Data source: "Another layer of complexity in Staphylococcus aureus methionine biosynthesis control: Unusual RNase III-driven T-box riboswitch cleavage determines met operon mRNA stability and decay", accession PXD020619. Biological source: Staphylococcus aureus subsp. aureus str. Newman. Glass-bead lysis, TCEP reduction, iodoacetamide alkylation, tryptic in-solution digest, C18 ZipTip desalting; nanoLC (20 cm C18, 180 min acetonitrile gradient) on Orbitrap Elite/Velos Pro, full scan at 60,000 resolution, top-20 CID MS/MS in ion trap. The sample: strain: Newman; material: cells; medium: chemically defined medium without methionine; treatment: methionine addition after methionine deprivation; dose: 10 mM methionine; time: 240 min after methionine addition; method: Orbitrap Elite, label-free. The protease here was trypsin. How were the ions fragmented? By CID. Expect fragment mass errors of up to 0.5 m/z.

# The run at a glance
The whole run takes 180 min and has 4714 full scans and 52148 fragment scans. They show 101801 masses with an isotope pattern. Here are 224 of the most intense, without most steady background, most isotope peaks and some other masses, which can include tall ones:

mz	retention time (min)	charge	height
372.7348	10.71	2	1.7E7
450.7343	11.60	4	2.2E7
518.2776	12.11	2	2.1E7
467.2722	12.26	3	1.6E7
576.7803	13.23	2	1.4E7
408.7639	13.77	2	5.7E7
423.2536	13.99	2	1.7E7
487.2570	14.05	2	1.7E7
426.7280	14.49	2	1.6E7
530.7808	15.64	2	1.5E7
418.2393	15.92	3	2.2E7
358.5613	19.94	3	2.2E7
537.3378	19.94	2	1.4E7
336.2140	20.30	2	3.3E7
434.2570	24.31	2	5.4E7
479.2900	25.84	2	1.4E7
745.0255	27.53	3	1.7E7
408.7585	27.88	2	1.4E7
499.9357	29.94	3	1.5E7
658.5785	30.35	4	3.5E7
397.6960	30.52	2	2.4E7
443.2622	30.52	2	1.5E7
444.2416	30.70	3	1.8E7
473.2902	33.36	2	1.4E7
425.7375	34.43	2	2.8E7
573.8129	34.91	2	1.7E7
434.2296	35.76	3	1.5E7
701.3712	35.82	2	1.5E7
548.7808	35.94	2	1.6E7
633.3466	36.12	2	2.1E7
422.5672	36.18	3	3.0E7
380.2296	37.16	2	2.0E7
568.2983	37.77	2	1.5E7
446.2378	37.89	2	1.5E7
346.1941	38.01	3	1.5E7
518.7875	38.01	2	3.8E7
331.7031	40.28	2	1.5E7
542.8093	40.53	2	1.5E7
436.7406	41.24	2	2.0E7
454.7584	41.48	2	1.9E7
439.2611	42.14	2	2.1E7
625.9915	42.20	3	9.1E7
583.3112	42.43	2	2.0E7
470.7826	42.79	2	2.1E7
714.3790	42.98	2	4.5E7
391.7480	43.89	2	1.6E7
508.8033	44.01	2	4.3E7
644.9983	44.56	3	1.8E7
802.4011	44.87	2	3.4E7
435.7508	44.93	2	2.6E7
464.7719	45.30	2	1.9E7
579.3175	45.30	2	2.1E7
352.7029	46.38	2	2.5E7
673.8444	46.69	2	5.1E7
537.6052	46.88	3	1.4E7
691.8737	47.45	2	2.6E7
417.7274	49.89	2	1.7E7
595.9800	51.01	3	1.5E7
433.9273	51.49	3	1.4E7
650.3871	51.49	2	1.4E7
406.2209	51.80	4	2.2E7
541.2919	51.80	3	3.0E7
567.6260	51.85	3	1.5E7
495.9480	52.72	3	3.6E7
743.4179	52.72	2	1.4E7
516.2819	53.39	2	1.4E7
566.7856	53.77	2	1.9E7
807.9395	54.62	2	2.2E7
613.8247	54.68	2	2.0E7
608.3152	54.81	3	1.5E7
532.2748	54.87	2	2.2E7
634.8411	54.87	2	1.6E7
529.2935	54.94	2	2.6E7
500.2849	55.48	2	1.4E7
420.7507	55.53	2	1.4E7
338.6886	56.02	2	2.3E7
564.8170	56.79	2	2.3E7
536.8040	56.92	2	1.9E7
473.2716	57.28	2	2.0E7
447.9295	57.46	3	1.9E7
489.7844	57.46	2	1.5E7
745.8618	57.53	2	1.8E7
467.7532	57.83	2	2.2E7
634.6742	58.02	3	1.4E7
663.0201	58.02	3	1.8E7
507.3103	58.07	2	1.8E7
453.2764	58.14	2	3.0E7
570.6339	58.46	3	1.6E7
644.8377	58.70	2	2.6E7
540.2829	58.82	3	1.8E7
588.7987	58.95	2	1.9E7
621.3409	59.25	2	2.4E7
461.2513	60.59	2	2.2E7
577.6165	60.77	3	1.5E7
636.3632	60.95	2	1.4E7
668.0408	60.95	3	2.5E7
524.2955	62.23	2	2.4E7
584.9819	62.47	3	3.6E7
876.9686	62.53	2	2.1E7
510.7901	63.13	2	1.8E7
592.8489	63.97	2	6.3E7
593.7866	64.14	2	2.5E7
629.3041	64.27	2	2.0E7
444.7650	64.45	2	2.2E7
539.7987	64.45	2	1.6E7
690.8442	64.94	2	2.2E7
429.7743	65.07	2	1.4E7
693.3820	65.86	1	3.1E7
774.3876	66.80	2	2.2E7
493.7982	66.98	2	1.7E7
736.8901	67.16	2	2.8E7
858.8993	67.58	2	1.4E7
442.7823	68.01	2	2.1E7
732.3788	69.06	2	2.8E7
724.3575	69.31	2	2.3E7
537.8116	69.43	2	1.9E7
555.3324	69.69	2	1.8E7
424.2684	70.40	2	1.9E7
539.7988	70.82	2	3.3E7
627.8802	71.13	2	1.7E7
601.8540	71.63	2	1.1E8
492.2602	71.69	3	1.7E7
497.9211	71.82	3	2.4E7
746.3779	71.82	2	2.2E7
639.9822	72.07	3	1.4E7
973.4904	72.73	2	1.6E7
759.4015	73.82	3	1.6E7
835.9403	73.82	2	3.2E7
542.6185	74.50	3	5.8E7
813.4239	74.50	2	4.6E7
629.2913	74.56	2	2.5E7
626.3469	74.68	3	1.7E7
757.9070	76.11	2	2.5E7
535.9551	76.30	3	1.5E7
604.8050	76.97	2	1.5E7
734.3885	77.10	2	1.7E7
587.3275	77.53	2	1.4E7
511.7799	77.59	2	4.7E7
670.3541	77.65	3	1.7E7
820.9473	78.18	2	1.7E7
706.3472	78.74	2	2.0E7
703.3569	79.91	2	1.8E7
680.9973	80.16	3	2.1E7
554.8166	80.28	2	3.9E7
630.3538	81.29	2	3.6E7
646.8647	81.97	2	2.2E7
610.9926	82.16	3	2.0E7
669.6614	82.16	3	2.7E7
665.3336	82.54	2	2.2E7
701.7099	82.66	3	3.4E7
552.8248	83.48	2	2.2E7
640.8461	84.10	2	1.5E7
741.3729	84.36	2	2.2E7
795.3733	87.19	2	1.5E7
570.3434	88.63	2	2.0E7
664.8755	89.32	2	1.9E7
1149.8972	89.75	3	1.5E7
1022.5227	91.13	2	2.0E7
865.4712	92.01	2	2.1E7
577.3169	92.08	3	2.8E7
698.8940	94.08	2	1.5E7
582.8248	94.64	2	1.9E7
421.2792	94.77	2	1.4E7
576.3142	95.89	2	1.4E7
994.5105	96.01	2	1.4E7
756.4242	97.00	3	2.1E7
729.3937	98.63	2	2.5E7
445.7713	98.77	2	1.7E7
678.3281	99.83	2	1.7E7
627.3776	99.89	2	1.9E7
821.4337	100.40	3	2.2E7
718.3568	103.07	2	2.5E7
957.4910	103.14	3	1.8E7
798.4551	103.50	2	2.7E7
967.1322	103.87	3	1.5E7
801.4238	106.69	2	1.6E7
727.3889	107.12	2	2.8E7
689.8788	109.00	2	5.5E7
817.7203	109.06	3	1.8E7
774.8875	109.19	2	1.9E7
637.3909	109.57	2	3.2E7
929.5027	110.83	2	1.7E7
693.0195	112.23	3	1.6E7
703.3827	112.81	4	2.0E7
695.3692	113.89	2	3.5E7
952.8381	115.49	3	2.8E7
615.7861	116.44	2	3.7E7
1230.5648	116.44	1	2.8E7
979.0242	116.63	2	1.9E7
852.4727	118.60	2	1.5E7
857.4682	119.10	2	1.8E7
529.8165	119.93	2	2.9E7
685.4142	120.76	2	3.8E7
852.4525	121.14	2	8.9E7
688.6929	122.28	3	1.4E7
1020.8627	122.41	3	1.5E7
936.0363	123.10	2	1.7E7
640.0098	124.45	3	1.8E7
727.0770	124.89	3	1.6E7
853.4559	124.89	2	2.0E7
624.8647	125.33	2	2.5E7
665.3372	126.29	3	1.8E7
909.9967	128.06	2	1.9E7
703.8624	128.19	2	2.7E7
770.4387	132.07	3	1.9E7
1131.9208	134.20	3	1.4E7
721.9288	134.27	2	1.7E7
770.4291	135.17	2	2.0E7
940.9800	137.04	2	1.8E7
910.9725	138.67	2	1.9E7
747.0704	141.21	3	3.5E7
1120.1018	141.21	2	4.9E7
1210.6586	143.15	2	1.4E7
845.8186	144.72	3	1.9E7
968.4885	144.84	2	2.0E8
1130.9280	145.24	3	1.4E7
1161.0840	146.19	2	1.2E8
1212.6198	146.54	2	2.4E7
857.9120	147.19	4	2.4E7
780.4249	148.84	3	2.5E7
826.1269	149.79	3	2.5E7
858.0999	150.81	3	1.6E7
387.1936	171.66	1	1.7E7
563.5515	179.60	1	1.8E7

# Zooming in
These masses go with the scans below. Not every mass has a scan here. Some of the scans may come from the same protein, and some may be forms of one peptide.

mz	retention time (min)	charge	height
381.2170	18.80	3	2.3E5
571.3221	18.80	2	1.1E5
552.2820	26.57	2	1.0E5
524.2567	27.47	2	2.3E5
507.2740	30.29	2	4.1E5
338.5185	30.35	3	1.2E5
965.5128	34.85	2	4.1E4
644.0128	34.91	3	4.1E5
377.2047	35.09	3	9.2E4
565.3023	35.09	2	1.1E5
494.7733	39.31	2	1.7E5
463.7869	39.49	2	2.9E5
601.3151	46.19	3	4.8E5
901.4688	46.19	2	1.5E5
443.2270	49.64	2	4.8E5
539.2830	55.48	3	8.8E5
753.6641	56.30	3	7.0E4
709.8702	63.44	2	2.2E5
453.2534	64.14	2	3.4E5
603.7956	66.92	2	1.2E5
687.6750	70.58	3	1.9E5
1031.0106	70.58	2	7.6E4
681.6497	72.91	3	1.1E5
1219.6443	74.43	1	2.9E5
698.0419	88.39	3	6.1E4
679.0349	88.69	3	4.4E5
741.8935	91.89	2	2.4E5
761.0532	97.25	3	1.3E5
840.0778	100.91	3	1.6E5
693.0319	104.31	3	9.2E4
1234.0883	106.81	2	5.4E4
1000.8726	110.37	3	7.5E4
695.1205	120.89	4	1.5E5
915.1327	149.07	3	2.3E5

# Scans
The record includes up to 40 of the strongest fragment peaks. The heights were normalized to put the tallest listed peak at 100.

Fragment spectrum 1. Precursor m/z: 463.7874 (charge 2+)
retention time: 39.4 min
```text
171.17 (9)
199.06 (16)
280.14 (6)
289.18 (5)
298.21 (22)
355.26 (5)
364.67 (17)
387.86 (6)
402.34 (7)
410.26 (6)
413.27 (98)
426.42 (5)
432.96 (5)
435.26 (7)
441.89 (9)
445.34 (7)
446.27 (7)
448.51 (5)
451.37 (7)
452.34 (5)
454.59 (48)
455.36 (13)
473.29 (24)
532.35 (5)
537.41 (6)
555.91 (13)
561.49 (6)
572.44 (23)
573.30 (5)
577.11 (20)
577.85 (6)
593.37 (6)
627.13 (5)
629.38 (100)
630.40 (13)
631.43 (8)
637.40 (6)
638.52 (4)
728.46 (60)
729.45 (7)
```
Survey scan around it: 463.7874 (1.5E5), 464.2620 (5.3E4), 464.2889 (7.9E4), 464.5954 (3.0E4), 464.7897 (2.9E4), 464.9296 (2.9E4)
Marked peaks: 289.18 = y3 +AAK; 402.34 = y4 +L; 473.29 = y5 +A; 572.44 = y6 +V; 629.38 = y7 +G; 728.46 = y8 +V; 364.67 = y8++; 413.27 = y9++ +P; 199.06 = b2 +TP; 298.21 = b3 +V; 355.26 = b4 +G; 280.14 = b3-H2O; 171.17 = a2; 454.59 = parent-H2O++; 573.30 = y6 iso1; 630.40 = y7 iso1; 729.45 = y8 iso1
Peptide candidates:
1. TPVGVALAAK: 99%
Protein: Glycerate kinase (NWMN_2331, A0A0H3KIN2)

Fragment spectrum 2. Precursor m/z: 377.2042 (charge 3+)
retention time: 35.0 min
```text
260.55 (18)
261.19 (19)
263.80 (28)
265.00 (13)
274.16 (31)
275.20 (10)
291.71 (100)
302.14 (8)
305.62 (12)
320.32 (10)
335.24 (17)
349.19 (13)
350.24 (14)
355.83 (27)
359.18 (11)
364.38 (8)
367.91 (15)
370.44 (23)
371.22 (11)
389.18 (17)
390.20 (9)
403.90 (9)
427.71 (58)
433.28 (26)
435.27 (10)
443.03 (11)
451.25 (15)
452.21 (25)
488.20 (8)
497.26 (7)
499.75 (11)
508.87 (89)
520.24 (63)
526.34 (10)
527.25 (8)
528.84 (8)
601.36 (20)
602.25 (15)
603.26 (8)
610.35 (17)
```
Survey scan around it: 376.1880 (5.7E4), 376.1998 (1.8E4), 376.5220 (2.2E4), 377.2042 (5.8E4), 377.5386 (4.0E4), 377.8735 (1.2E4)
Marked peaks: 261.19 = y3 +GGK; 433.28 = y5 +GD; 520.24 = y6 +S; 260.55 = y6++; 452.21 = y9++ +HFV; 508.87 = y10++ +L; 364.38 = b3 +ILH; 610.35 = b5 +FV; 305.62 = b5++; 349.19 = b6++ +S; 435.27 = b8++ +GD
Peptide candidates:
1. ILHFVSGDGGK: 99%
Protein: DUF1934 family protein (NWMN_0578, A0A0H3K7B8)

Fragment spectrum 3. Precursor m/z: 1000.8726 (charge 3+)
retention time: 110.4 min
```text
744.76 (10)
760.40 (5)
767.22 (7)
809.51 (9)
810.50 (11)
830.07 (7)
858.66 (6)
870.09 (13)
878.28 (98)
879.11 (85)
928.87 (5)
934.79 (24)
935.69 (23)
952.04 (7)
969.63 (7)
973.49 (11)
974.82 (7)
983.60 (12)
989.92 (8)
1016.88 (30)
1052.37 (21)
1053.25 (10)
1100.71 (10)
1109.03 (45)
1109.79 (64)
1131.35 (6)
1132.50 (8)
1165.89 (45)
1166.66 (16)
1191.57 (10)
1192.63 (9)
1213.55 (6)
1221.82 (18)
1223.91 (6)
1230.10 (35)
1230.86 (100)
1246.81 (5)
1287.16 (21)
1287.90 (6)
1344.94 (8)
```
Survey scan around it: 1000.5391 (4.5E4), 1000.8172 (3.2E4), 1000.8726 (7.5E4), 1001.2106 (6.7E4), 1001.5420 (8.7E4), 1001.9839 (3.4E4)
Marked peaks: nothing assigned
Peptide candidates: no reliable match

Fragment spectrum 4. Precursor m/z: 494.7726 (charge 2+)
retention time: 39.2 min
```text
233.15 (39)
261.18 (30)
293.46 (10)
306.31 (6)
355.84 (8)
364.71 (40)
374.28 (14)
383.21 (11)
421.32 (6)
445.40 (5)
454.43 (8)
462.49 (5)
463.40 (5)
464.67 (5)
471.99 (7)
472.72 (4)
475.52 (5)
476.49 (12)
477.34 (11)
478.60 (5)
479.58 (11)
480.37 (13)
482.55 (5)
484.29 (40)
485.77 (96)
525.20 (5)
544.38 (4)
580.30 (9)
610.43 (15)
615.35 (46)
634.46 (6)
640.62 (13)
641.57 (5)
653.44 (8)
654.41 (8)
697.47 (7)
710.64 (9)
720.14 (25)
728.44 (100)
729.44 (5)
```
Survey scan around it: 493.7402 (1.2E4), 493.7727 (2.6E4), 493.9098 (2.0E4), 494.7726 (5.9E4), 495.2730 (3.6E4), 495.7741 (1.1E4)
Marked peaks: 383.21 = y3 +AHR; 484.29 = y4 +T; 615.35 = y5 +M; 728.44 = y6 +L; 364.71 = y6++; 421.32 = y7++ +I; 261.18 = b2 +FI; 374.28 = b3 +L; 233.15 = a2; 485.77 = parent-H2O++; 729.44 = y6 iso1
Peptide candidates:
1. FILMTAHR: 99%
Protein: UDP-N-acetylglucosamine 2-epimerase (non-hydrolyzing) (mnaA, A0A0H3KHZ3)

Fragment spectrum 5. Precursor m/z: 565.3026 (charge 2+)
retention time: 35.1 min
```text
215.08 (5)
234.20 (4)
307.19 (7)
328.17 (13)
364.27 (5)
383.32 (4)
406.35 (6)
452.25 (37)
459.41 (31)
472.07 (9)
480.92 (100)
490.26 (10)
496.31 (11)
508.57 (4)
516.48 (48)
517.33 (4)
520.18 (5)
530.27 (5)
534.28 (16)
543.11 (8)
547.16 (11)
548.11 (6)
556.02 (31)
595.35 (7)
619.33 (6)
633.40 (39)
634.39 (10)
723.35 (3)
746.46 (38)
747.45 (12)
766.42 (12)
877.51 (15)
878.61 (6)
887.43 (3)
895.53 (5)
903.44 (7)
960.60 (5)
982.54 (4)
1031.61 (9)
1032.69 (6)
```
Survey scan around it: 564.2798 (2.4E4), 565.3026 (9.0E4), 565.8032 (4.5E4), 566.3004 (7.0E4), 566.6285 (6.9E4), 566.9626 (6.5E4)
The same neutral mass as scan 2, in a different charge state and at about the same time. Recurring here: that scan's b3, y6 and y9++.
Marked peaks: 520.18 = y6; 619.33 = y7 +V; 766.42 = y8 +F; 903.44 = y9 +H; 452.25 = y9++; 364.27 = b3 +ILH; 556.02 = parent-H2O++
Peptide candidates:
1. ILHFVSGDGGK: 90%
Protein: DUF1934 family protein (NWMN_0578, A0A0H3K7B8)

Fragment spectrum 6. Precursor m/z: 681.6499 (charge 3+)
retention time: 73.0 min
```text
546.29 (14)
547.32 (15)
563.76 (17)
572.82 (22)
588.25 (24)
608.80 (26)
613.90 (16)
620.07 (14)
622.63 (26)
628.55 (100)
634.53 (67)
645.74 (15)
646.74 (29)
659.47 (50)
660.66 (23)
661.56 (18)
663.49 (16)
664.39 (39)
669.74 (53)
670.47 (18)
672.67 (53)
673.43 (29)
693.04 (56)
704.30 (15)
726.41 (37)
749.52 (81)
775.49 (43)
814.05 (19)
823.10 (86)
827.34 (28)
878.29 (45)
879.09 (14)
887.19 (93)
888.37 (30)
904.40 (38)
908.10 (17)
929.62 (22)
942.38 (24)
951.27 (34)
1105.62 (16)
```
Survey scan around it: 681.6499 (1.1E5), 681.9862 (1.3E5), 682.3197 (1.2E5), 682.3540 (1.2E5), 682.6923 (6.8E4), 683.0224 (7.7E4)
Marked peaks: 726.41 = y6; 827.34 = y7 +T; 613.90 = y10++ +HDF; 664.39 = y11++ +T; 693.04 = y12++ +G; 749.52 = y13++ +I; 823.10 = y14++ +F; 887.19 = y15++ +Q; 951.27 = y16++ +Q; 634.53 = y16+++; 546.29 = b5; 608.80 = b11++; 659.47 = b6 or b12++
Peptide candidates:
1. AAQQFIGTHDFTGFC[Carbamidomethyl]SQK: 99%
Protein: tRNA pseudouridine synthase A (truA, A6QJ61)

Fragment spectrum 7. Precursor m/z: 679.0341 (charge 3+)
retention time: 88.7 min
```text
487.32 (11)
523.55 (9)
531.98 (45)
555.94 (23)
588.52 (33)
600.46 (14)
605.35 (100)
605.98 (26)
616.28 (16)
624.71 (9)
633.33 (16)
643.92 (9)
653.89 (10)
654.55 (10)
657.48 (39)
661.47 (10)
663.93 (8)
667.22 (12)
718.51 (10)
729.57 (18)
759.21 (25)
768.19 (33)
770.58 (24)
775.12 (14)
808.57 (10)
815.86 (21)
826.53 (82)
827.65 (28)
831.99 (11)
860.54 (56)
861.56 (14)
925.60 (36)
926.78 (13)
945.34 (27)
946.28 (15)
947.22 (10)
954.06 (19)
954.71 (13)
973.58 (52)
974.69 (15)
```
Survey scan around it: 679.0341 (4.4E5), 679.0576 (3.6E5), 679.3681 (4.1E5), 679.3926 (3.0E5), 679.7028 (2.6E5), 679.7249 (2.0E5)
Marked peaks: 487.32 = y4; 616.28 = y5 +E; 729.57 = y6 +I; 860.54 = y7 +M; 973.58 = y8 +L; 555.94 = y9++ +H; 605.35 = y10++ +V; 768.19 = y13++ +PID; 954.06 = y17++; 826.53 = b8; 531.98 = b10++ +VH; 588.52 = b11++ +L; 775.12 = b14++ +MIE; 831.99 = b15++ +N; 653.89 = b12++ or y11-H2O++; 925.60 = b9 or y16++; 945.34 = b17++ or y17-H2O++; 827.65 = b8 iso1; 861.56 = y7 iso1; 974.69 = y8 iso1
Peptide candidates:
1. KGTTLPIDVHLMIENPEK: 99%
Protein: Ribulose-phosphate 3-epimerase (rpe, A0A0H3K7Q8)

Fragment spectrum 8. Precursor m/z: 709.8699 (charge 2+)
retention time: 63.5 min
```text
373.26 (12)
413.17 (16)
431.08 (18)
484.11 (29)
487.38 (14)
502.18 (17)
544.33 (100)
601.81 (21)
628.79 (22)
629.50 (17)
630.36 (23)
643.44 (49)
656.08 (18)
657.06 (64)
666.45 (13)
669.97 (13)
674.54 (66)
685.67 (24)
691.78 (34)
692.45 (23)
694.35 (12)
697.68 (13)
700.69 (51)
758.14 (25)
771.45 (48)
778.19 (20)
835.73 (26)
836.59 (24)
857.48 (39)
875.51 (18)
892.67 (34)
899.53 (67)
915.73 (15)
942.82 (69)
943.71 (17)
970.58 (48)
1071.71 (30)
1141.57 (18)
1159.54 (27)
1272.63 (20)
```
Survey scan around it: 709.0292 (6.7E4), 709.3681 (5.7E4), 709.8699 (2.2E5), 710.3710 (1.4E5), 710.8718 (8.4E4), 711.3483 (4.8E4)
Marked peaks: 373.26 = y3 +IIK; 487.38 = y4 +N; 544.33 = y5 +G; 643.44 = y6 +V; 771.45 = y7 +Q; 899.53 = y8 +Q; 970.58 = y9 +A; 1071.71 = y10 +T; 601.81 = y11++ +M; 875.51 = b8; 1159.54 = b11 +GNI; 1272.63 = b12 +I; 431.08 = b4-H2O; 502.18 = b5-H2O; 857.48 = b8-H2O; 1141.57 = b11-H2O; 700.69 = parent-H2O++
Peptide candidates:
1. ESMTAQQVGNIIK: 99%
Protein: Glycerate kinase (NWMN_2331, A0A0H3KIN2)

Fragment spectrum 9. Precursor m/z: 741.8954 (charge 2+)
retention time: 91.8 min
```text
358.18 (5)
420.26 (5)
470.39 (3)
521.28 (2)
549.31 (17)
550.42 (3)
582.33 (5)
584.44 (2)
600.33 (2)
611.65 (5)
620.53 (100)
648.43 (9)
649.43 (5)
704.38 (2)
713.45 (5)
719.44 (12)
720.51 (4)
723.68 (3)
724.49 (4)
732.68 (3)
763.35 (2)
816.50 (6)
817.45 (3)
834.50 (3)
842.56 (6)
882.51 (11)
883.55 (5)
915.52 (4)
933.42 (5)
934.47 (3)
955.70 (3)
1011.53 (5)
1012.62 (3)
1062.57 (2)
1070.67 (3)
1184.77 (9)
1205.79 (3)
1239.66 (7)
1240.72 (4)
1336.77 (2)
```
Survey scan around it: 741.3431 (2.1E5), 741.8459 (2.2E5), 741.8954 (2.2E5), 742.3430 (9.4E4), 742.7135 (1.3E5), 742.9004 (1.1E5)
Marked peaks: 470.39 = y4; 584.44 = y5 +N; 713.45 = y6 +E; 842.56 = y7 +E; 955.70 = y8 +L; 1070.67 = y9 +D; 1184.77 = y10 +N; 1336.77 = b12; 882.51 = b8-NH3; 1205.79 = b11-H2O; 883.55 = b8-NH3 iso1
Peptide candidates:
1. NAINDLEENPLIK: 90%
Protein: Cell division protein DivIB (ftsQ, A0A0H3KCB3)

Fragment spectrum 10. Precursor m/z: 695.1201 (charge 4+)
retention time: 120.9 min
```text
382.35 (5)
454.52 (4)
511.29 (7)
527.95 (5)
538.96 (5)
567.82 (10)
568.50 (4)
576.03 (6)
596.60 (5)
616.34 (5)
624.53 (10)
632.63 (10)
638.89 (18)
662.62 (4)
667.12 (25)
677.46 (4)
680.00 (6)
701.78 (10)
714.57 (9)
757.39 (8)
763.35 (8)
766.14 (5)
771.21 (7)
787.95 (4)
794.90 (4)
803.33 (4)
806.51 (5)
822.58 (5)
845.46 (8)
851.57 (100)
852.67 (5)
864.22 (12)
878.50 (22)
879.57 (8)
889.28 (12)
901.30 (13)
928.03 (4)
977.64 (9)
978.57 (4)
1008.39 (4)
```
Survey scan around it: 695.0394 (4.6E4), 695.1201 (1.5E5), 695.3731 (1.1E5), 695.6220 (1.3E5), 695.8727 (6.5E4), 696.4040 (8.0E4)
Marked peaks: 616.34 = y5; 763.35 = y6 +F; 878.50 = y7 +D; 977.64 = y8 +V; 538.96 = y9++ +V; 701.78 = y12++ +PLD; 766.14 = y13++ +E; 822.58 = y14++ +I; 889.28 = y23+++; 567.82 = b10++; 624.53 = b11++ +I; 851.57 = b15++; 901.30 = b16++ +V; 879.57 = y7 iso1; 978.57 = y8 iso1
Peptide candidates:
1. ILGSHDRIELIEPLDVVDFHNFAK: 99%
Protein: UDP-N-acetylglucosamine 2-epimerase (non-hydrolyzing) (mnaA, A0A0H3KHZ3)

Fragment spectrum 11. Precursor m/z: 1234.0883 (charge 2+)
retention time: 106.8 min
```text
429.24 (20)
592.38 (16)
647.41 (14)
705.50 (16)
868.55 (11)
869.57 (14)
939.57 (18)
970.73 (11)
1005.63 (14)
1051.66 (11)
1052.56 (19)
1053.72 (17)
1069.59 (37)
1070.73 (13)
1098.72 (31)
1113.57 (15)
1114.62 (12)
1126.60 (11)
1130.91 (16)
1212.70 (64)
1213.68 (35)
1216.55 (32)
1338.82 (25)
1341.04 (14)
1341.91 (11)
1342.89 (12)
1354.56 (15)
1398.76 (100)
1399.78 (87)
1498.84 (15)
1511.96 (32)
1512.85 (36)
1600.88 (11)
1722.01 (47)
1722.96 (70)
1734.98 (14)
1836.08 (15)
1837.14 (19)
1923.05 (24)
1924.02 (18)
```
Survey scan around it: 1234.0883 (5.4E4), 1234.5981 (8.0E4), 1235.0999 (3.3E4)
Marked peaks: 592.38 = y5; 705.50 = y6 +I; 868.55 = y7 +Y; 1212.70 = y11; 1398.76 = y13 +GE; 1511.96 = y14 +L; 1722.01 = y16 +PL; 1836.08 = y17 +N; 1923.05 = y18 +S; 1069.59 = b10; 1126.60 = b11 +G; 1498.84 = b15; 939.57 = b9-NH3; 1051.66 = b10-H2O; 1052.56 = b10-NH3; 429.24 = y4 or b4-NH3; 1070.73 = b10 iso1; 1213.68 = y11 iso1; 1399.78 = y13 iso1; 1512.85 = y14 iso1; 1837.14 = y17 iso1; 1924.02 = y18 iso1
Peptide candidates:
1. VAC[Carbamidomethyl]DVSNPLLGEN[Deamidated]GATYIYGPQK: 55%
Protein: Glycerate kinase (NWMN_2331, A0A0H3KIN2), if the peptide is right

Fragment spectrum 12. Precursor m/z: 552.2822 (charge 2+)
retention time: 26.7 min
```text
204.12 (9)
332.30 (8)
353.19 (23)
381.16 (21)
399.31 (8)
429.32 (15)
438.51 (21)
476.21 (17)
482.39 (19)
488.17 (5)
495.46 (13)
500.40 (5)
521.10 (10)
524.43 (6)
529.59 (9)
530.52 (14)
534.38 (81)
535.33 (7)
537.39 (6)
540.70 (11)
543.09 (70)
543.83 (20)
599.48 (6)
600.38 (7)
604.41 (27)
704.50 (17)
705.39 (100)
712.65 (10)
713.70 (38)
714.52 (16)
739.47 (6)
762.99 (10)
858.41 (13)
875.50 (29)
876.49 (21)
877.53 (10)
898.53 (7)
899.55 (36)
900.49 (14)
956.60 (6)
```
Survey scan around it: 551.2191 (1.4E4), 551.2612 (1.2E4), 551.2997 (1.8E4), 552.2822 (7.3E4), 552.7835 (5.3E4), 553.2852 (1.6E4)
Marked peaks: 476.21 = y4; 604.41 = y5 +Q; 705.39 = y6 +T; 353.19 = y6++; 875.50 = y8 +GL; 438.51 = y8++; 488.17 = y9++ +V; 399.31 = b4; 500.40 = b5 +T; 956.60 = y9-H2O; 381.16 = b4-H2O; 482.39 = b5-H2O; 739.47 = b7-H2O; 600.38 = a6; 858.41 = y8-NH3 or a8; 543.09 = parent-H2O++
Peptide candidates:
1. EVGLTQEEAK: 99%
Protein: UPF0291 protein SAV1341 (SAV1341, P60074)

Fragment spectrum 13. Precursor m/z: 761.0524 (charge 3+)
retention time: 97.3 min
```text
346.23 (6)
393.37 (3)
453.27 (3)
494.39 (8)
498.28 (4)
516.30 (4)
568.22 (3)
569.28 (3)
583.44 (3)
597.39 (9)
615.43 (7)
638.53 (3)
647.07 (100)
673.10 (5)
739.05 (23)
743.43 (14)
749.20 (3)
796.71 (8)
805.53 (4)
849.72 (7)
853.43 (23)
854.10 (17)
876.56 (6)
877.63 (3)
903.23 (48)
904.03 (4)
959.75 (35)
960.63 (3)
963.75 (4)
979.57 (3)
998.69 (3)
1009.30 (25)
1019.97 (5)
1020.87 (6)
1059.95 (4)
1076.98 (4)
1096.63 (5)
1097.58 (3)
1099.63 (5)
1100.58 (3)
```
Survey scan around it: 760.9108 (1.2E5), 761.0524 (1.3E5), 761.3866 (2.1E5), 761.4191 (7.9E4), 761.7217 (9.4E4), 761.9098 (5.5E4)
Marked peaks: 569.28 = y4; 979.57 = y8; 568.22 = y9++ +R; 739.05 = y12++ +PLM; 796.71 = y13++ +D; 853.43 = y14++ +N; 903.23 = y15++ +V; 959.75 = y16++ +I; 1009.30 = y17++ +V; 805.53 = b7
Peptide candidates:
1. YTVIVNDPLMRPIEAC[Carbamidomethyl]YAR: 99%
Protein: Glycerate kinase (NWMN_2331, A0A0H3KIN2)

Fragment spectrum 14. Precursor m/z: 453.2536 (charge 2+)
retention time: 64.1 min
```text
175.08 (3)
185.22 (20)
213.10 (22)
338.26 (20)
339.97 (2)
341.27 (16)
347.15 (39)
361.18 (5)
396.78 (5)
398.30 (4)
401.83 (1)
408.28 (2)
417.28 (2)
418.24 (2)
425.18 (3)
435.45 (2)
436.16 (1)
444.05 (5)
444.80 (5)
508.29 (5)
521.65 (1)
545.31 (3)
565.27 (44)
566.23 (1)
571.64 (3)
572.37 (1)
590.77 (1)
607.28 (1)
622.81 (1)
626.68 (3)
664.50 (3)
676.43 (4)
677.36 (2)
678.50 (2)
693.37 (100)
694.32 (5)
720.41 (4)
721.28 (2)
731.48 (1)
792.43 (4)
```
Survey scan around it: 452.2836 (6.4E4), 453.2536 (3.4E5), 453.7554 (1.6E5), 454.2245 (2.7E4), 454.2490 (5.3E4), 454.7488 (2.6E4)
Marked peaks: 175.08 = y1 +R; 361.18 = y2 +W; 508.29 = y3 +F; 565.27 = y4 +G; 693.37 = y5 +Q; 347.15 = y5++; 792.43 = y6 +V; 396.78 = y6++; 213.10 = b2 +LV; 341.27 = b3 +Q; 398.30 = b4 +G; 545.31 = b5 +F; 185.22 = a2; 566.23 = y4 iso1; 694.32 = y5 iso1
Peptide candidates:
1. LVQGFWR: 99%
Protein: Oxidoreductase (NWMN_0657, A0A0H3K7H1)

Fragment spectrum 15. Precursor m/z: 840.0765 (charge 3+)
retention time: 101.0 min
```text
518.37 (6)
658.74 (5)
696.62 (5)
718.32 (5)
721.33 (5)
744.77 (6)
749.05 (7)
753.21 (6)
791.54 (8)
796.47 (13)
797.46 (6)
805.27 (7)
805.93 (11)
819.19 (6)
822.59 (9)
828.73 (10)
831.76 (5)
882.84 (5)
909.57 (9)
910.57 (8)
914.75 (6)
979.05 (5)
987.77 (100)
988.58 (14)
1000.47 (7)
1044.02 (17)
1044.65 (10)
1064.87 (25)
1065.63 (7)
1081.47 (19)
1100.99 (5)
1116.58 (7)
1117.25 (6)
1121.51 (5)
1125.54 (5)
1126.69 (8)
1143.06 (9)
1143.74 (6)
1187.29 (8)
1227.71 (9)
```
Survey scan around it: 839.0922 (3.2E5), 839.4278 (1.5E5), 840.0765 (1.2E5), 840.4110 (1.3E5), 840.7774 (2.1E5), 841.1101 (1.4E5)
Marked peaks: 796.47 = y6; 909.57 = y7 +L; 1143.06 = y19++; 749.05 = b13++; 1064.87 = y17++ or b18++; 797.46 = y6 iso1
Peptide candidates:
1. SFGVSNFNHSQYQLLNQYIMK: 90%
Protein: Oxidoreductase (NWMN_0657, A0A0H3K7H1)

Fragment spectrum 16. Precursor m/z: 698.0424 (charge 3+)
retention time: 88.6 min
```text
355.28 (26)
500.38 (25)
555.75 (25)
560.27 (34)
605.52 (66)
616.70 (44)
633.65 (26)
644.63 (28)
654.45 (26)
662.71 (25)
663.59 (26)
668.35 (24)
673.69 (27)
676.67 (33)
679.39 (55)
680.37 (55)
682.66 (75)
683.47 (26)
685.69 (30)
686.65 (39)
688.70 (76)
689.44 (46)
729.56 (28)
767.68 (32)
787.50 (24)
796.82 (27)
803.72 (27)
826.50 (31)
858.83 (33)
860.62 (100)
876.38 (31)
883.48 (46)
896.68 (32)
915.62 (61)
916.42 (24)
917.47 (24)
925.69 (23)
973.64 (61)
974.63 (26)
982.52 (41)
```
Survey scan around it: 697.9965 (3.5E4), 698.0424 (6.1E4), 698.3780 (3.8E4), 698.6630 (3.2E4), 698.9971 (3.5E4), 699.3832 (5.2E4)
Marked peaks: 729.56 = y6; 973.64 = y8 +LM; 555.75 = y9++ +H; 605.52 = y10++ +V; 925.69 = y16++; 883.48 = b8; 982.52 = b9 +V; 560.27 = b10++ +H; 682.66 = b12++ +LM; 803.72 = b14++ +IE; 355.28 = y3-H2O; 673.69 = b12-H2O++; 616.70 = y5 or b11++; 860.62 = y7 or b15++; 974.63 = y8 iso1
Peptide candidates:
1. [Carbamidomethyl]-KGTTLPIDVHLMIENPEK: 35%
2. K[Carbamidomethyl]GTTLPIDVHLMIENPEK: 25%
Protein: Ribulose-phosphate 3-epimerase (rpe, A0A0H3K7Q8), if the peptide is right

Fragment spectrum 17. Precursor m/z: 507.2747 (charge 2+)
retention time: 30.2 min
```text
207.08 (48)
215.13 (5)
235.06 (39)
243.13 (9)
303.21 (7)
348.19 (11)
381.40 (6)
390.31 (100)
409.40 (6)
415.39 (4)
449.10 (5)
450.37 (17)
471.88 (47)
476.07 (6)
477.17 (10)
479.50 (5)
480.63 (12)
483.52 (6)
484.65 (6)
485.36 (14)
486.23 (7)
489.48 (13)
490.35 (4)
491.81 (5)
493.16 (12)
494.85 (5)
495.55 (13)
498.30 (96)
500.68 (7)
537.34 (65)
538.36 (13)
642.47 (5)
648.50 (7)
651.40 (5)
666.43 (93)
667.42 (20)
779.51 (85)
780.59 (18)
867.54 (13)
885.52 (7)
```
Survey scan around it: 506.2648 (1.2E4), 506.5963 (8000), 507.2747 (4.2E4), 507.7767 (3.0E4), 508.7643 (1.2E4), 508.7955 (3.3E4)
Marked peaks: 303.21 = y2 +RK; 450.37 = y3 +F; 537.34 = y4 +S; 666.43 = y5 +E; 779.51 = y6 +L; 390.31 = y6++; 471.88 = y7++ +Y; 235.06 = b2 +AY; 348.19 = b3 +L; 477.17 = b4 +E; 867.54 = b7 +SFR; 648.50 = y5-H2O; 207.08 = a2; 498.30 = parent-H2O++; 538.36 = y4 iso1; 667.42 = y5 iso1; 780.59 = y6 iso1
Peptide candidates:
1. AYLESFRK: 99%
Protein: UPF0291 protein SAV1341 (SAV1341, P60074)

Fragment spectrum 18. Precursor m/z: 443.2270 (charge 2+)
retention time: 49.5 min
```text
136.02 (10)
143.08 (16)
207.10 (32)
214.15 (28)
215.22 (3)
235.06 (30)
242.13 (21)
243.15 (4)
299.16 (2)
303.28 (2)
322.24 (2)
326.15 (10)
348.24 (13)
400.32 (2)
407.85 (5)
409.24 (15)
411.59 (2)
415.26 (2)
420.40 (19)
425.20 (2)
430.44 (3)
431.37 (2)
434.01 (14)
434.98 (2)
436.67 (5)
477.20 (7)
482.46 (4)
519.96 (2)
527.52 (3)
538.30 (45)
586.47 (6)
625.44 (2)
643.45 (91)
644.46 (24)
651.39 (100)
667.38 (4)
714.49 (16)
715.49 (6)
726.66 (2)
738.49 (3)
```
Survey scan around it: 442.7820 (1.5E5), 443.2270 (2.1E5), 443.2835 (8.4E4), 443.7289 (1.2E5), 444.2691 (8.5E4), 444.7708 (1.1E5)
Relative to scan 17, the neutral mass is about 128.10 Da lighter. The peaks in common include scan 17's b2, b3 and b4. Shifted by that mass, divided by the ion's charge: scan 17's y3 to 322.24 (y2 here), y4 to 409.24 (y3 here), y5 to 538.30 (y4 here), y6 to 651.39 (y5 here), y6++ to 326.15 (y5++ here).
Marked peaks: 322.24 = y2 +FR; 409.24 = y3 +S; 538.30 = y4 +E; 651.39 = y5 +L; 326.15 = y5++; 407.85 = y6++ +Y; 235.06 = b2 +AY; 348.24 = b3 +L; 477.20 = b4 +E; 207.10 = a2; 434.01 = parent-H2O++; 136.02 = immonium Y
Peptide candidates:
1. AYLESFR: 99%
Protein: UPF0291 protein SAV1341 (SAV1341, P60074)

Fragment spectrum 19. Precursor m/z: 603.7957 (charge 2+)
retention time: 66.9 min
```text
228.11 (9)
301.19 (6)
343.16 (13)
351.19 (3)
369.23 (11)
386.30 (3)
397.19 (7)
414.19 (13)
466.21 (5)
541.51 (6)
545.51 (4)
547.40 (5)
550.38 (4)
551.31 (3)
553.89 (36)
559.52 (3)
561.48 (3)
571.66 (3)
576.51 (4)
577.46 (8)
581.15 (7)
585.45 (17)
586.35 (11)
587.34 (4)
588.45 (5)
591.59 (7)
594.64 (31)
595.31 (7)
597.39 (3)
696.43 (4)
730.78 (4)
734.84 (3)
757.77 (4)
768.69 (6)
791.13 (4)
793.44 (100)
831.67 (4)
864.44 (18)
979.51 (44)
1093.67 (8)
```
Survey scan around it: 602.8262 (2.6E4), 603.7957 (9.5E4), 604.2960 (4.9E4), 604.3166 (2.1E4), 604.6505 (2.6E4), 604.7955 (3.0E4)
Marked peaks: 351.19 = y3 +GFK; 466.21 = y4 +D; 597.39 = y5 +M; 696.43 = y6 +V; 793.44 = y7 +P; 864.44 = y8 +A; 979.51 = y9 +D; 1093.67 = y10 +N; 547.40 = y10++; 228.11 = b2 +IN; 343.16 = b3 +D; 414.19 = b4 +A; 397.19 = b4-NH3; 386.30 = a4; 594.64 = parent-H2O++
Peptide candidates:
1. INDAPVMDGFK: 99%
Protein: Cell division protein DivIB (ftsQ, A0A0H3KCB3)

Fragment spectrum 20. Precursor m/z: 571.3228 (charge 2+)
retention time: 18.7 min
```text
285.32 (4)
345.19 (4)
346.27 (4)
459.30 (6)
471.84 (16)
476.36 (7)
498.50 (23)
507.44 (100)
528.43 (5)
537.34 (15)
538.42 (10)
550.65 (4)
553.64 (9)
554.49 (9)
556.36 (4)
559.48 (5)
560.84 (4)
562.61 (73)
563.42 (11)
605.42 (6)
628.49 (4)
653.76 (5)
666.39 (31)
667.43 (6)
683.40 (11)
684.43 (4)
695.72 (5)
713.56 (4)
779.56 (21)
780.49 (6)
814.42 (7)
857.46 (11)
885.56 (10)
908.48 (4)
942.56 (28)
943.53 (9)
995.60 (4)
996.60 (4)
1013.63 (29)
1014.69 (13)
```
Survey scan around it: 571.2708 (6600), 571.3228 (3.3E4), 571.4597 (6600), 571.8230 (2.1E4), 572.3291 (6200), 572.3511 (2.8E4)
Against scan 17, the neutral mass is about 128.10 Da heavier. The peaks in common include that scan's y4, y5, y6 and y7++. Shifted by that mass: scan 17's b3 to 476.36 (b4 here), b4 to 605.42 (b5 here).
Marked peaks: 537.34 = y4; 666.39 = y5 +E; 779.56 = y6 +L; 942.56 = y7 +Y; 471.84 = y7++; 1013.63 = y8 +A; 507.44 = y8++; 476.36 = b4; 605.42 = b5 +E; 285.32 = y2-H2O; 345.19 = b3-H2O; 459.30 = b4-NH3; 498.50 = b8++ or y8-H2O++; 562.61 = parent-H2O++; 667.43 = y5 iso1; 780.49 = y6 iso1; 943.53 = y7 iso1; 1014.69 = y8 iso1
Peptide candidates:
1. KAYLESFRK: 99%
Protein: UPF0291 protein SAV1341 (SAV1341, P60074)

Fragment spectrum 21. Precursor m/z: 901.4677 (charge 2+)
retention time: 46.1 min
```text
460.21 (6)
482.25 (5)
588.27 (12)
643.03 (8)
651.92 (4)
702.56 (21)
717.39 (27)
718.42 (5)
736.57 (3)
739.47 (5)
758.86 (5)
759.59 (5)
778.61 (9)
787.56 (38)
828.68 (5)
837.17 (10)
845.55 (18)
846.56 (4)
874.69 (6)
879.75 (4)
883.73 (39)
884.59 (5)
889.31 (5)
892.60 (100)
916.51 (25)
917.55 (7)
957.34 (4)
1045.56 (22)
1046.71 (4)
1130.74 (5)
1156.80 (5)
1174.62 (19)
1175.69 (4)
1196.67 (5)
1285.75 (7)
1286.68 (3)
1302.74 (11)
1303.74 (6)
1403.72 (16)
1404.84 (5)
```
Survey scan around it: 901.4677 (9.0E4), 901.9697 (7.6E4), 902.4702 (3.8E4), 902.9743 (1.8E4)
Compared with scan 12, this peptide measures about 698.37 Da heavier. Moved by the same mass, divided by the ion's charge: that scan's y4 to 1174.62 (y10 here), y5 to 1302.74 (y11 here), y6 to 1403.72 (y12 here), y6++ to 702.56 (y12++ here), y8++ to 787.56 (y14++ here).
Marked peaks: 460.21 = y4; 588.27 = y5 +Q; 717.39 = y6 +E; 845.55 = y7 +K; 916.51 = y8 +A; 1045.56 = y9 +E; 1174.62 = y10 +E; 1302.74 = y11 +Q; 651.92 = y11++; 1403.72 = y12 +T; 702.56 = y12++; 758.86 = y13++ +L; 787.56 = y14++ +G; 837.17 = y15++ +V; 957.34 = b9; 1285.75 = y11-NH3; 778.61 = y14-H2O++; 482.25 = b5-H2O; 739.47 = b7-H2O; 1196.67 = b11-H2O; 892.60 = parent-H2O++; 718.42 = y6 iso1; 846.56 = y7 iso1; 917.55 = y8 iso1; 1046.71 = y9 iso1; 1175.69 = y10 iso1; 1286.68 = y11-NH3 iso1; 1303.74 = y11 iso1; 1404.84 = y12 iso1
Peptide candidates:
1. EVGLTQEEAKEQTALR: 99%
Protein: UPF0291 protein SAV1341 (SAV1341, P60074)

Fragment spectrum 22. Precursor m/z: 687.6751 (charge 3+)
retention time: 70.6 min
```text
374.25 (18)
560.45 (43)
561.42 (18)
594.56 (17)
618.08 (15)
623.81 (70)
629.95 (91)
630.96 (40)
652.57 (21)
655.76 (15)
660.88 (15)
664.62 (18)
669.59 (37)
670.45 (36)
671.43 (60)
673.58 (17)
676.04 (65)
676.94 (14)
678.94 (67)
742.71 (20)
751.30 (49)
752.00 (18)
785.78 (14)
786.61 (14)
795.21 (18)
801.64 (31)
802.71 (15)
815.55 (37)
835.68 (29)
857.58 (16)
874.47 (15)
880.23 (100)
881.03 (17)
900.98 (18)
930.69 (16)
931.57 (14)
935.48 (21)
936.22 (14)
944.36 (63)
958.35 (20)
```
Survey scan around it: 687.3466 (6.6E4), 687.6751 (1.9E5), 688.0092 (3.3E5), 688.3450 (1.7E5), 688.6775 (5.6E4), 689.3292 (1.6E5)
Marked peaks: 374.25 = y3 +LNK; 560.45 = y5 +SV; 801.64 = y7 +LQ; 930.69 = y8 +E; 594.56 = y10++ +KE; 815.55 = y14++; 880.23 = y15++ +E; 944.36 = y16++ +Q; 874.47 = b8; 795.21 = b14++; 900.98 = b16++ +VL; 958.35 = b17++ +N; 835.68 = b15-H2O++; 629.95 = y11++ or y16+++; 751.30 = y13++ or b13++; 802.71 = y7 iso1
Peptide candidates:
1. SSQEENQAKEELQSVLNK: 99%
Protein: Cell division protein DivIB (ftsQ, A0A0H3KCB3)

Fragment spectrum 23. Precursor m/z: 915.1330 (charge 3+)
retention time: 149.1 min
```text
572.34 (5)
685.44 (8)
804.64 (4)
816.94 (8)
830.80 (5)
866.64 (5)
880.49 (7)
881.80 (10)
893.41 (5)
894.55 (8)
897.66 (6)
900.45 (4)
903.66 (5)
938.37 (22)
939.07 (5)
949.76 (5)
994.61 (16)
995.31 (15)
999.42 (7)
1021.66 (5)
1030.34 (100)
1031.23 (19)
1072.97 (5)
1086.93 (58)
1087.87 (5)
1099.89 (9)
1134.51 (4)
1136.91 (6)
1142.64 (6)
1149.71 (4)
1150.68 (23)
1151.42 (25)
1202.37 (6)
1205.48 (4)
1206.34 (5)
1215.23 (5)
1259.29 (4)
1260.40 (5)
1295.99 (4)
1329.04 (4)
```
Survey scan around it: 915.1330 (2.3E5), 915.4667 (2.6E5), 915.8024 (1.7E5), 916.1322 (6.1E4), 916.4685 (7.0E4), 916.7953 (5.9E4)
Marked peaks: 816.94 = y15++; 881.80 = y16++ +E; 938.37 = y17++ +I; 994.61 = y18++ +I; 1030.34 = y19++ +A; 1086.93 = y20++ +I; 1150.68 = y21++ +Q; 572.34 = b5; 685.44 = b6 +I
Peptide candidates:
1. ADEQQIAIIEMAAASGLDLLEKEER: 90%
Protein: Glycerate kinase (NWMN_2331, A0A0H3KIN2)

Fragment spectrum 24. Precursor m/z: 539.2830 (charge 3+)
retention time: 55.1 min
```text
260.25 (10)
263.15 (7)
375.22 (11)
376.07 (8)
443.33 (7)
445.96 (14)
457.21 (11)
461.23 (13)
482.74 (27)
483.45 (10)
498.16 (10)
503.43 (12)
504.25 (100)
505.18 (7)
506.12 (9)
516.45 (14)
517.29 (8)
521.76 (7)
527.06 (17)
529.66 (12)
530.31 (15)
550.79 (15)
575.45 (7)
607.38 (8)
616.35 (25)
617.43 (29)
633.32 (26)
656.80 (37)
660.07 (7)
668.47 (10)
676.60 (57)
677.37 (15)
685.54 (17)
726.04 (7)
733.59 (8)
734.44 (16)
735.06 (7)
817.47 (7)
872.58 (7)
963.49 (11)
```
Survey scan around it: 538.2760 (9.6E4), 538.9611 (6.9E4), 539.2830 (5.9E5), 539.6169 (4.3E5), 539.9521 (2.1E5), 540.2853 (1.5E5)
Marked peaks: nothing assigned
Peptide candidates: unassigned

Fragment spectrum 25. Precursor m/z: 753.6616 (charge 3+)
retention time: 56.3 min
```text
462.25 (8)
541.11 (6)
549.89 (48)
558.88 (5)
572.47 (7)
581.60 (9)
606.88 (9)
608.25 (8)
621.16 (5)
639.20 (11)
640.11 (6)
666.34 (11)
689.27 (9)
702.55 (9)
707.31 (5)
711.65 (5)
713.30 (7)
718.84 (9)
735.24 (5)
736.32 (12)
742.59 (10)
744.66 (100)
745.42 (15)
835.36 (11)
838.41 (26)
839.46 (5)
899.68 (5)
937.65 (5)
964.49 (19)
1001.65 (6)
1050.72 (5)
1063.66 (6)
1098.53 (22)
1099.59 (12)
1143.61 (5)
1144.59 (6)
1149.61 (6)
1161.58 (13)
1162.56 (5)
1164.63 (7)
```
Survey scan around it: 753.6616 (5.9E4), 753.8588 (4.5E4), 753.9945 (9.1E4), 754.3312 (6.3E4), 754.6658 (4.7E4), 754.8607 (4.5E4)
Marked peaks: 462.25 = y4; 666.34 = y6 +GF; 838.41 = y8 +GD; 1098.53 = y10 +PY; 549.89 = y10++; 606.88 = y11++ +N; 1161.58 = b10; 581.60 = b10++; 899.68 = b16++; 1143.61 = b10-H2O; 1144.59 = b10-NH3; 572.47 = b10-H2O++; 702.55 = b12-H2O++; 839.46 = y8 iso1; 1099.59 = y10 iso1; 1162.56 = b10 iso1
Peptide candidates:
1. LYHQMSEASNPYGDGFASER: 90%
Protein: UDP-N-acetylglucosamine 2-epimerase (non-hydrolyzing) (mnaA, A0A0H3KHZ3)

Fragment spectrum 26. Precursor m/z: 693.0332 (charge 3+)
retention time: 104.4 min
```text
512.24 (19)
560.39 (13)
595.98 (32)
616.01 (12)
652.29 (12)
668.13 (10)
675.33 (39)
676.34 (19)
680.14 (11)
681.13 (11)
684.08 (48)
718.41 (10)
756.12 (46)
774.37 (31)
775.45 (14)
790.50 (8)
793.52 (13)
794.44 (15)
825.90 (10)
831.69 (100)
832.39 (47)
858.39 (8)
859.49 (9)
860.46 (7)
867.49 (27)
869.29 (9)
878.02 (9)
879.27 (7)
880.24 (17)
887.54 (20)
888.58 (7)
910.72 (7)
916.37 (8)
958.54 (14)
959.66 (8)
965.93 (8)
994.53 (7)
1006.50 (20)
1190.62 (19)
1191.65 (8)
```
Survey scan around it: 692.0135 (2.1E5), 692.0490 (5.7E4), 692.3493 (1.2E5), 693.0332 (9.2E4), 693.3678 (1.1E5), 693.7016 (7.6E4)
Marked peaks: 512.24 = y4; 675.33 = y5 +Y; 774.37 = y6 +V; 887.54 = y7 +L; 958.54 = y8 +A; 1006.50 = b8; 560.39 = b9++ +L; 1190.62 = b10 +A; 595.98 = b10++; 652.29 = b11++ +L; 831.69 = b14++ +VYP; 965.93 = b16++ +MH; 676.34 = y5 iso1; 775.45 = y6 iso1; 959.66 = y8 iso1; 1191.65 = b10 iso1
Peptide candidates:
1. RLIDEYTDLALVYPMHK: 99%
Protein: UDP-N-acetylglucosamine 2-epimerase (non-hydrolyzing) (mnaA, A0A0H3KHZ3)

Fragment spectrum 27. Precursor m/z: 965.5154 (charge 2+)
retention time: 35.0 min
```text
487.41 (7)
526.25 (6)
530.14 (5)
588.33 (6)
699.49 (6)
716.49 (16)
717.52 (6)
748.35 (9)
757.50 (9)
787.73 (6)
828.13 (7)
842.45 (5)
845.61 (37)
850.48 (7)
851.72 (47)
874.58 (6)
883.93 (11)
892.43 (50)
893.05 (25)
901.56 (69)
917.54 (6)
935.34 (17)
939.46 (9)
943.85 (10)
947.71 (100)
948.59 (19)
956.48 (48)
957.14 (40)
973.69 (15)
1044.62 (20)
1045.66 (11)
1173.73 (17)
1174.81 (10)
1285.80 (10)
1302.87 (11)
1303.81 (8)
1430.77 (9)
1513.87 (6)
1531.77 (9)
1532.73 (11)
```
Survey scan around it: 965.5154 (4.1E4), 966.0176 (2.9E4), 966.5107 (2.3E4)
Compared with scan 21, the neutral mass is about 128.10 Da heavier. Moved by the same mass: that scan's y4 to 588.33 (y5 here), y5 to 716.49 (y6 here), y6 to 845.61 (y7 here), y7 to 973.69 (y8 here), y8 to 1044.62 (y9 here).
Marked peaks: 487.41 = y4; 588.33 = y5 +T; 716.49 = y6 +Q; 845.61 = y7 +E; 973.69 = y8 +K; 1044.62 = y9 +A; 1173.73 = y10 +E; 1302.87 = y11 +E; 1430.77 = y12 +Q; 1531.77 = y13 +T; 851.72 = y15++ +GL; 757.50 = b7; 699.49 = y6-NH3; 1285.80 = y11-NH3; 1513.87 = y13-H2O; 842.45 = y15-H2O++; 939.46 = b9-H2O; 892.43 = b16++ or y16-H2O++; 956.48 = parent-H2O++; 717.52 = y6 iso1; 1045.66 = y9 iso1; 1174.81 = y10 iso1; 1303.81 = y11 iso1
Peptide candidates:
1. EVGLTQEEAKEQTALRK: 99%
Protein: UPF0291 protein SAV1341 (SAV1341, P60074)

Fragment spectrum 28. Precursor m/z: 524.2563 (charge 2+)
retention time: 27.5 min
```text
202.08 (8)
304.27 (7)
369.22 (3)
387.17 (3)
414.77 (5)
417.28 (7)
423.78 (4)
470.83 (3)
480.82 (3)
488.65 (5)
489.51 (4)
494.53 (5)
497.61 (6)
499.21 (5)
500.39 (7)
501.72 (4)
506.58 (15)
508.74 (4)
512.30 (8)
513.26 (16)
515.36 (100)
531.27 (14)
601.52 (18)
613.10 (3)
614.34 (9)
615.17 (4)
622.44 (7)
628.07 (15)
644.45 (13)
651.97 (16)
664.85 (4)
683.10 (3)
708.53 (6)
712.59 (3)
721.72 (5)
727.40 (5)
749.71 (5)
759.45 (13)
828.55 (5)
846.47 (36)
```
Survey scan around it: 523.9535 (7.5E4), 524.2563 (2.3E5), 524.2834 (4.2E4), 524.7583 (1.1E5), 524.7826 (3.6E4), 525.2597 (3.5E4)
Marked peaks: 304.27 = y2 +ER; 417.28 = y3 +I; 531.27 = y4 +N; 644.45 = y5 +L; 759.45 = y6 +D; 846.47 = y7 +S; 423.78 = y7++; 480.82 = y8++ +N; 202.08 = b2 +SN; 513.26 = y4-H2O; 828.55 = y7-H2O; 387.17 = b4-NH3; 499.21 = b5-H2O; 614.34 = b6-NH3; 727.40 = b7-NH3; 515.36 = parent-H2O++; 615.17 = b6-NH3 iso1
Peptide candidates:
1. SNSDLNIER: 99%
Protein: UPF0291 protein SAV1341 (SAV1341, P60074)

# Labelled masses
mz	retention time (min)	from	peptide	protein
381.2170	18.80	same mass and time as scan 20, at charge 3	KAYLESFRK	SAV1341
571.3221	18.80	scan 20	KAYLESFRK	SAV1341
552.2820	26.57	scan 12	EVGLTQEEAK	SAV1341
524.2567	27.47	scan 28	SNSDLNIER	SAV1341
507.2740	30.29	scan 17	AYLESFRK	SAV1341
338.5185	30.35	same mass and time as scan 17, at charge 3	AYLESFRK	SAV1341
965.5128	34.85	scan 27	EVGLTQEEAKEQTALRK	SAV1341
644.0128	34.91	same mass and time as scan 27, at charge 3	EVGLTQEEAKEQTALRK	SAV1341
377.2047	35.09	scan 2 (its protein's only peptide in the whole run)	ILHFVSGDGGK	DUF1934 family protein (A0A0H3K7B8) (rests on one peptide)
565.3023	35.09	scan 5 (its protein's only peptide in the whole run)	ILHFVSGDGGK	DUF1934 family protein (A0A0H3K7B8) (rests on one peptide)
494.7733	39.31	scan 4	FILMTAHR	mnaA
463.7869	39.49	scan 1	TPVGVALAAK	Glycerate kinase (A0A0H3KIN2)
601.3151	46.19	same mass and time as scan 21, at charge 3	EVGLTQEEAKEQTALR	SAV1341
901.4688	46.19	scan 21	EVGLTQEEAKEQTALR	SAV1341
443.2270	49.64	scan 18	AYLESFR	SAV1341
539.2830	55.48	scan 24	unassigned	-
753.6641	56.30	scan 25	LYHQMSEASNPYGDGFASER	mnaA
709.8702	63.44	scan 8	ESMTAQQVGNIIK	Glycerate kinase (A0A0H3KIN2)
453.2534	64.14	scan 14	LVQGFWR	Oxidoreductase (A0A0H3K7H1)
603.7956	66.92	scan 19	INDAPVMDGFK	ftsQ
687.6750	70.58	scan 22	SSQEENQAKEELQSVLNK	ftsQ
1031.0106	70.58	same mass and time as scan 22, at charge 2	SSQEENQAKEELQSVLNK	ftsQ
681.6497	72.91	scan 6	AAQQFIGTHDFTGFC[Carbamidomethyl]SQK	truA
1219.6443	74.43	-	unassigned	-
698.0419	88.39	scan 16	[Carbamidomethyl]-KGTTLPIDVHLMIENPEK (only a guess)	rpe, if the peptide is right
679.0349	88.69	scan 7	KGTTLPIDVHLMIENPEK	rpe
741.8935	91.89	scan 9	NAINDLEENPLIK	ftsQ
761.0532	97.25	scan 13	YTVIVNDPLMRPIEAC[Carbamidomethyl]YAR	Glycerate kinase (A0A0H3KIN2)
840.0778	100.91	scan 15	SFGVSNFNHSQYQLLNQYIMK	Oxidoreductase (A0A0H3K7H1)
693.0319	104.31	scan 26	RLIDEYTDLALVYPMHK	mnaA
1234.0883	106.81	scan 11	VAC[Carbamidomethyl]DVSNPLLGEN[Deamidated]GATYIYGPQK (uncertain)	Glycerate kinase (A0A0H3KIN2), if the peptide is right
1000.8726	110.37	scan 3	unassigned	-
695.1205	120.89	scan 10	ILGSHDRIELIEPLDVVDFHNFAK	mnaA
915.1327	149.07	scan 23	ADEQQIAIIEMAAASGLDLLEKEER	Glycerate kinase (A0A0H3KIN2)

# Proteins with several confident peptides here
- Scans 1, 8, 13 and 23: 4 peptides of Glycerate kinase (NWMN_2331, A0A0H3KIN2). These scans cover residues 15-27, 65-108 and 308-317 of its 380 residues. Scan 11 may belong here too.
- Scans 4, 10, 25 and 26: 4 peptides of UDP-N-acetylglucosamine 2-epimerase (non-hydrolyzing) (mnaA, A0A0H3KHZ3). These scans cover residues 200-207, 224-240, 251-274 and 338-357 of its 376 residues.
- Scans 9, 19 and 22: 3 peptides of Cell division protein DivIB (ftsQ, A0A0H3KCB3). These scans cover residues 233-245, 294-304 and 414-431 of its 440 residues.
- Scans 12, 17, 18, 20, 21, 27 and 28: 7 peptides of UPF0291 protein SAV1341 (SAV1341, P60074). These scans cover residues 2-10 and 20-44 of its 79 residues.
- Scans 14 and 15: 2 peptides of Oxidoreductase (NWMN_0657, A0A0H3K7H1). These scans cover residues 15-21 and 154-174 of its 302 residues.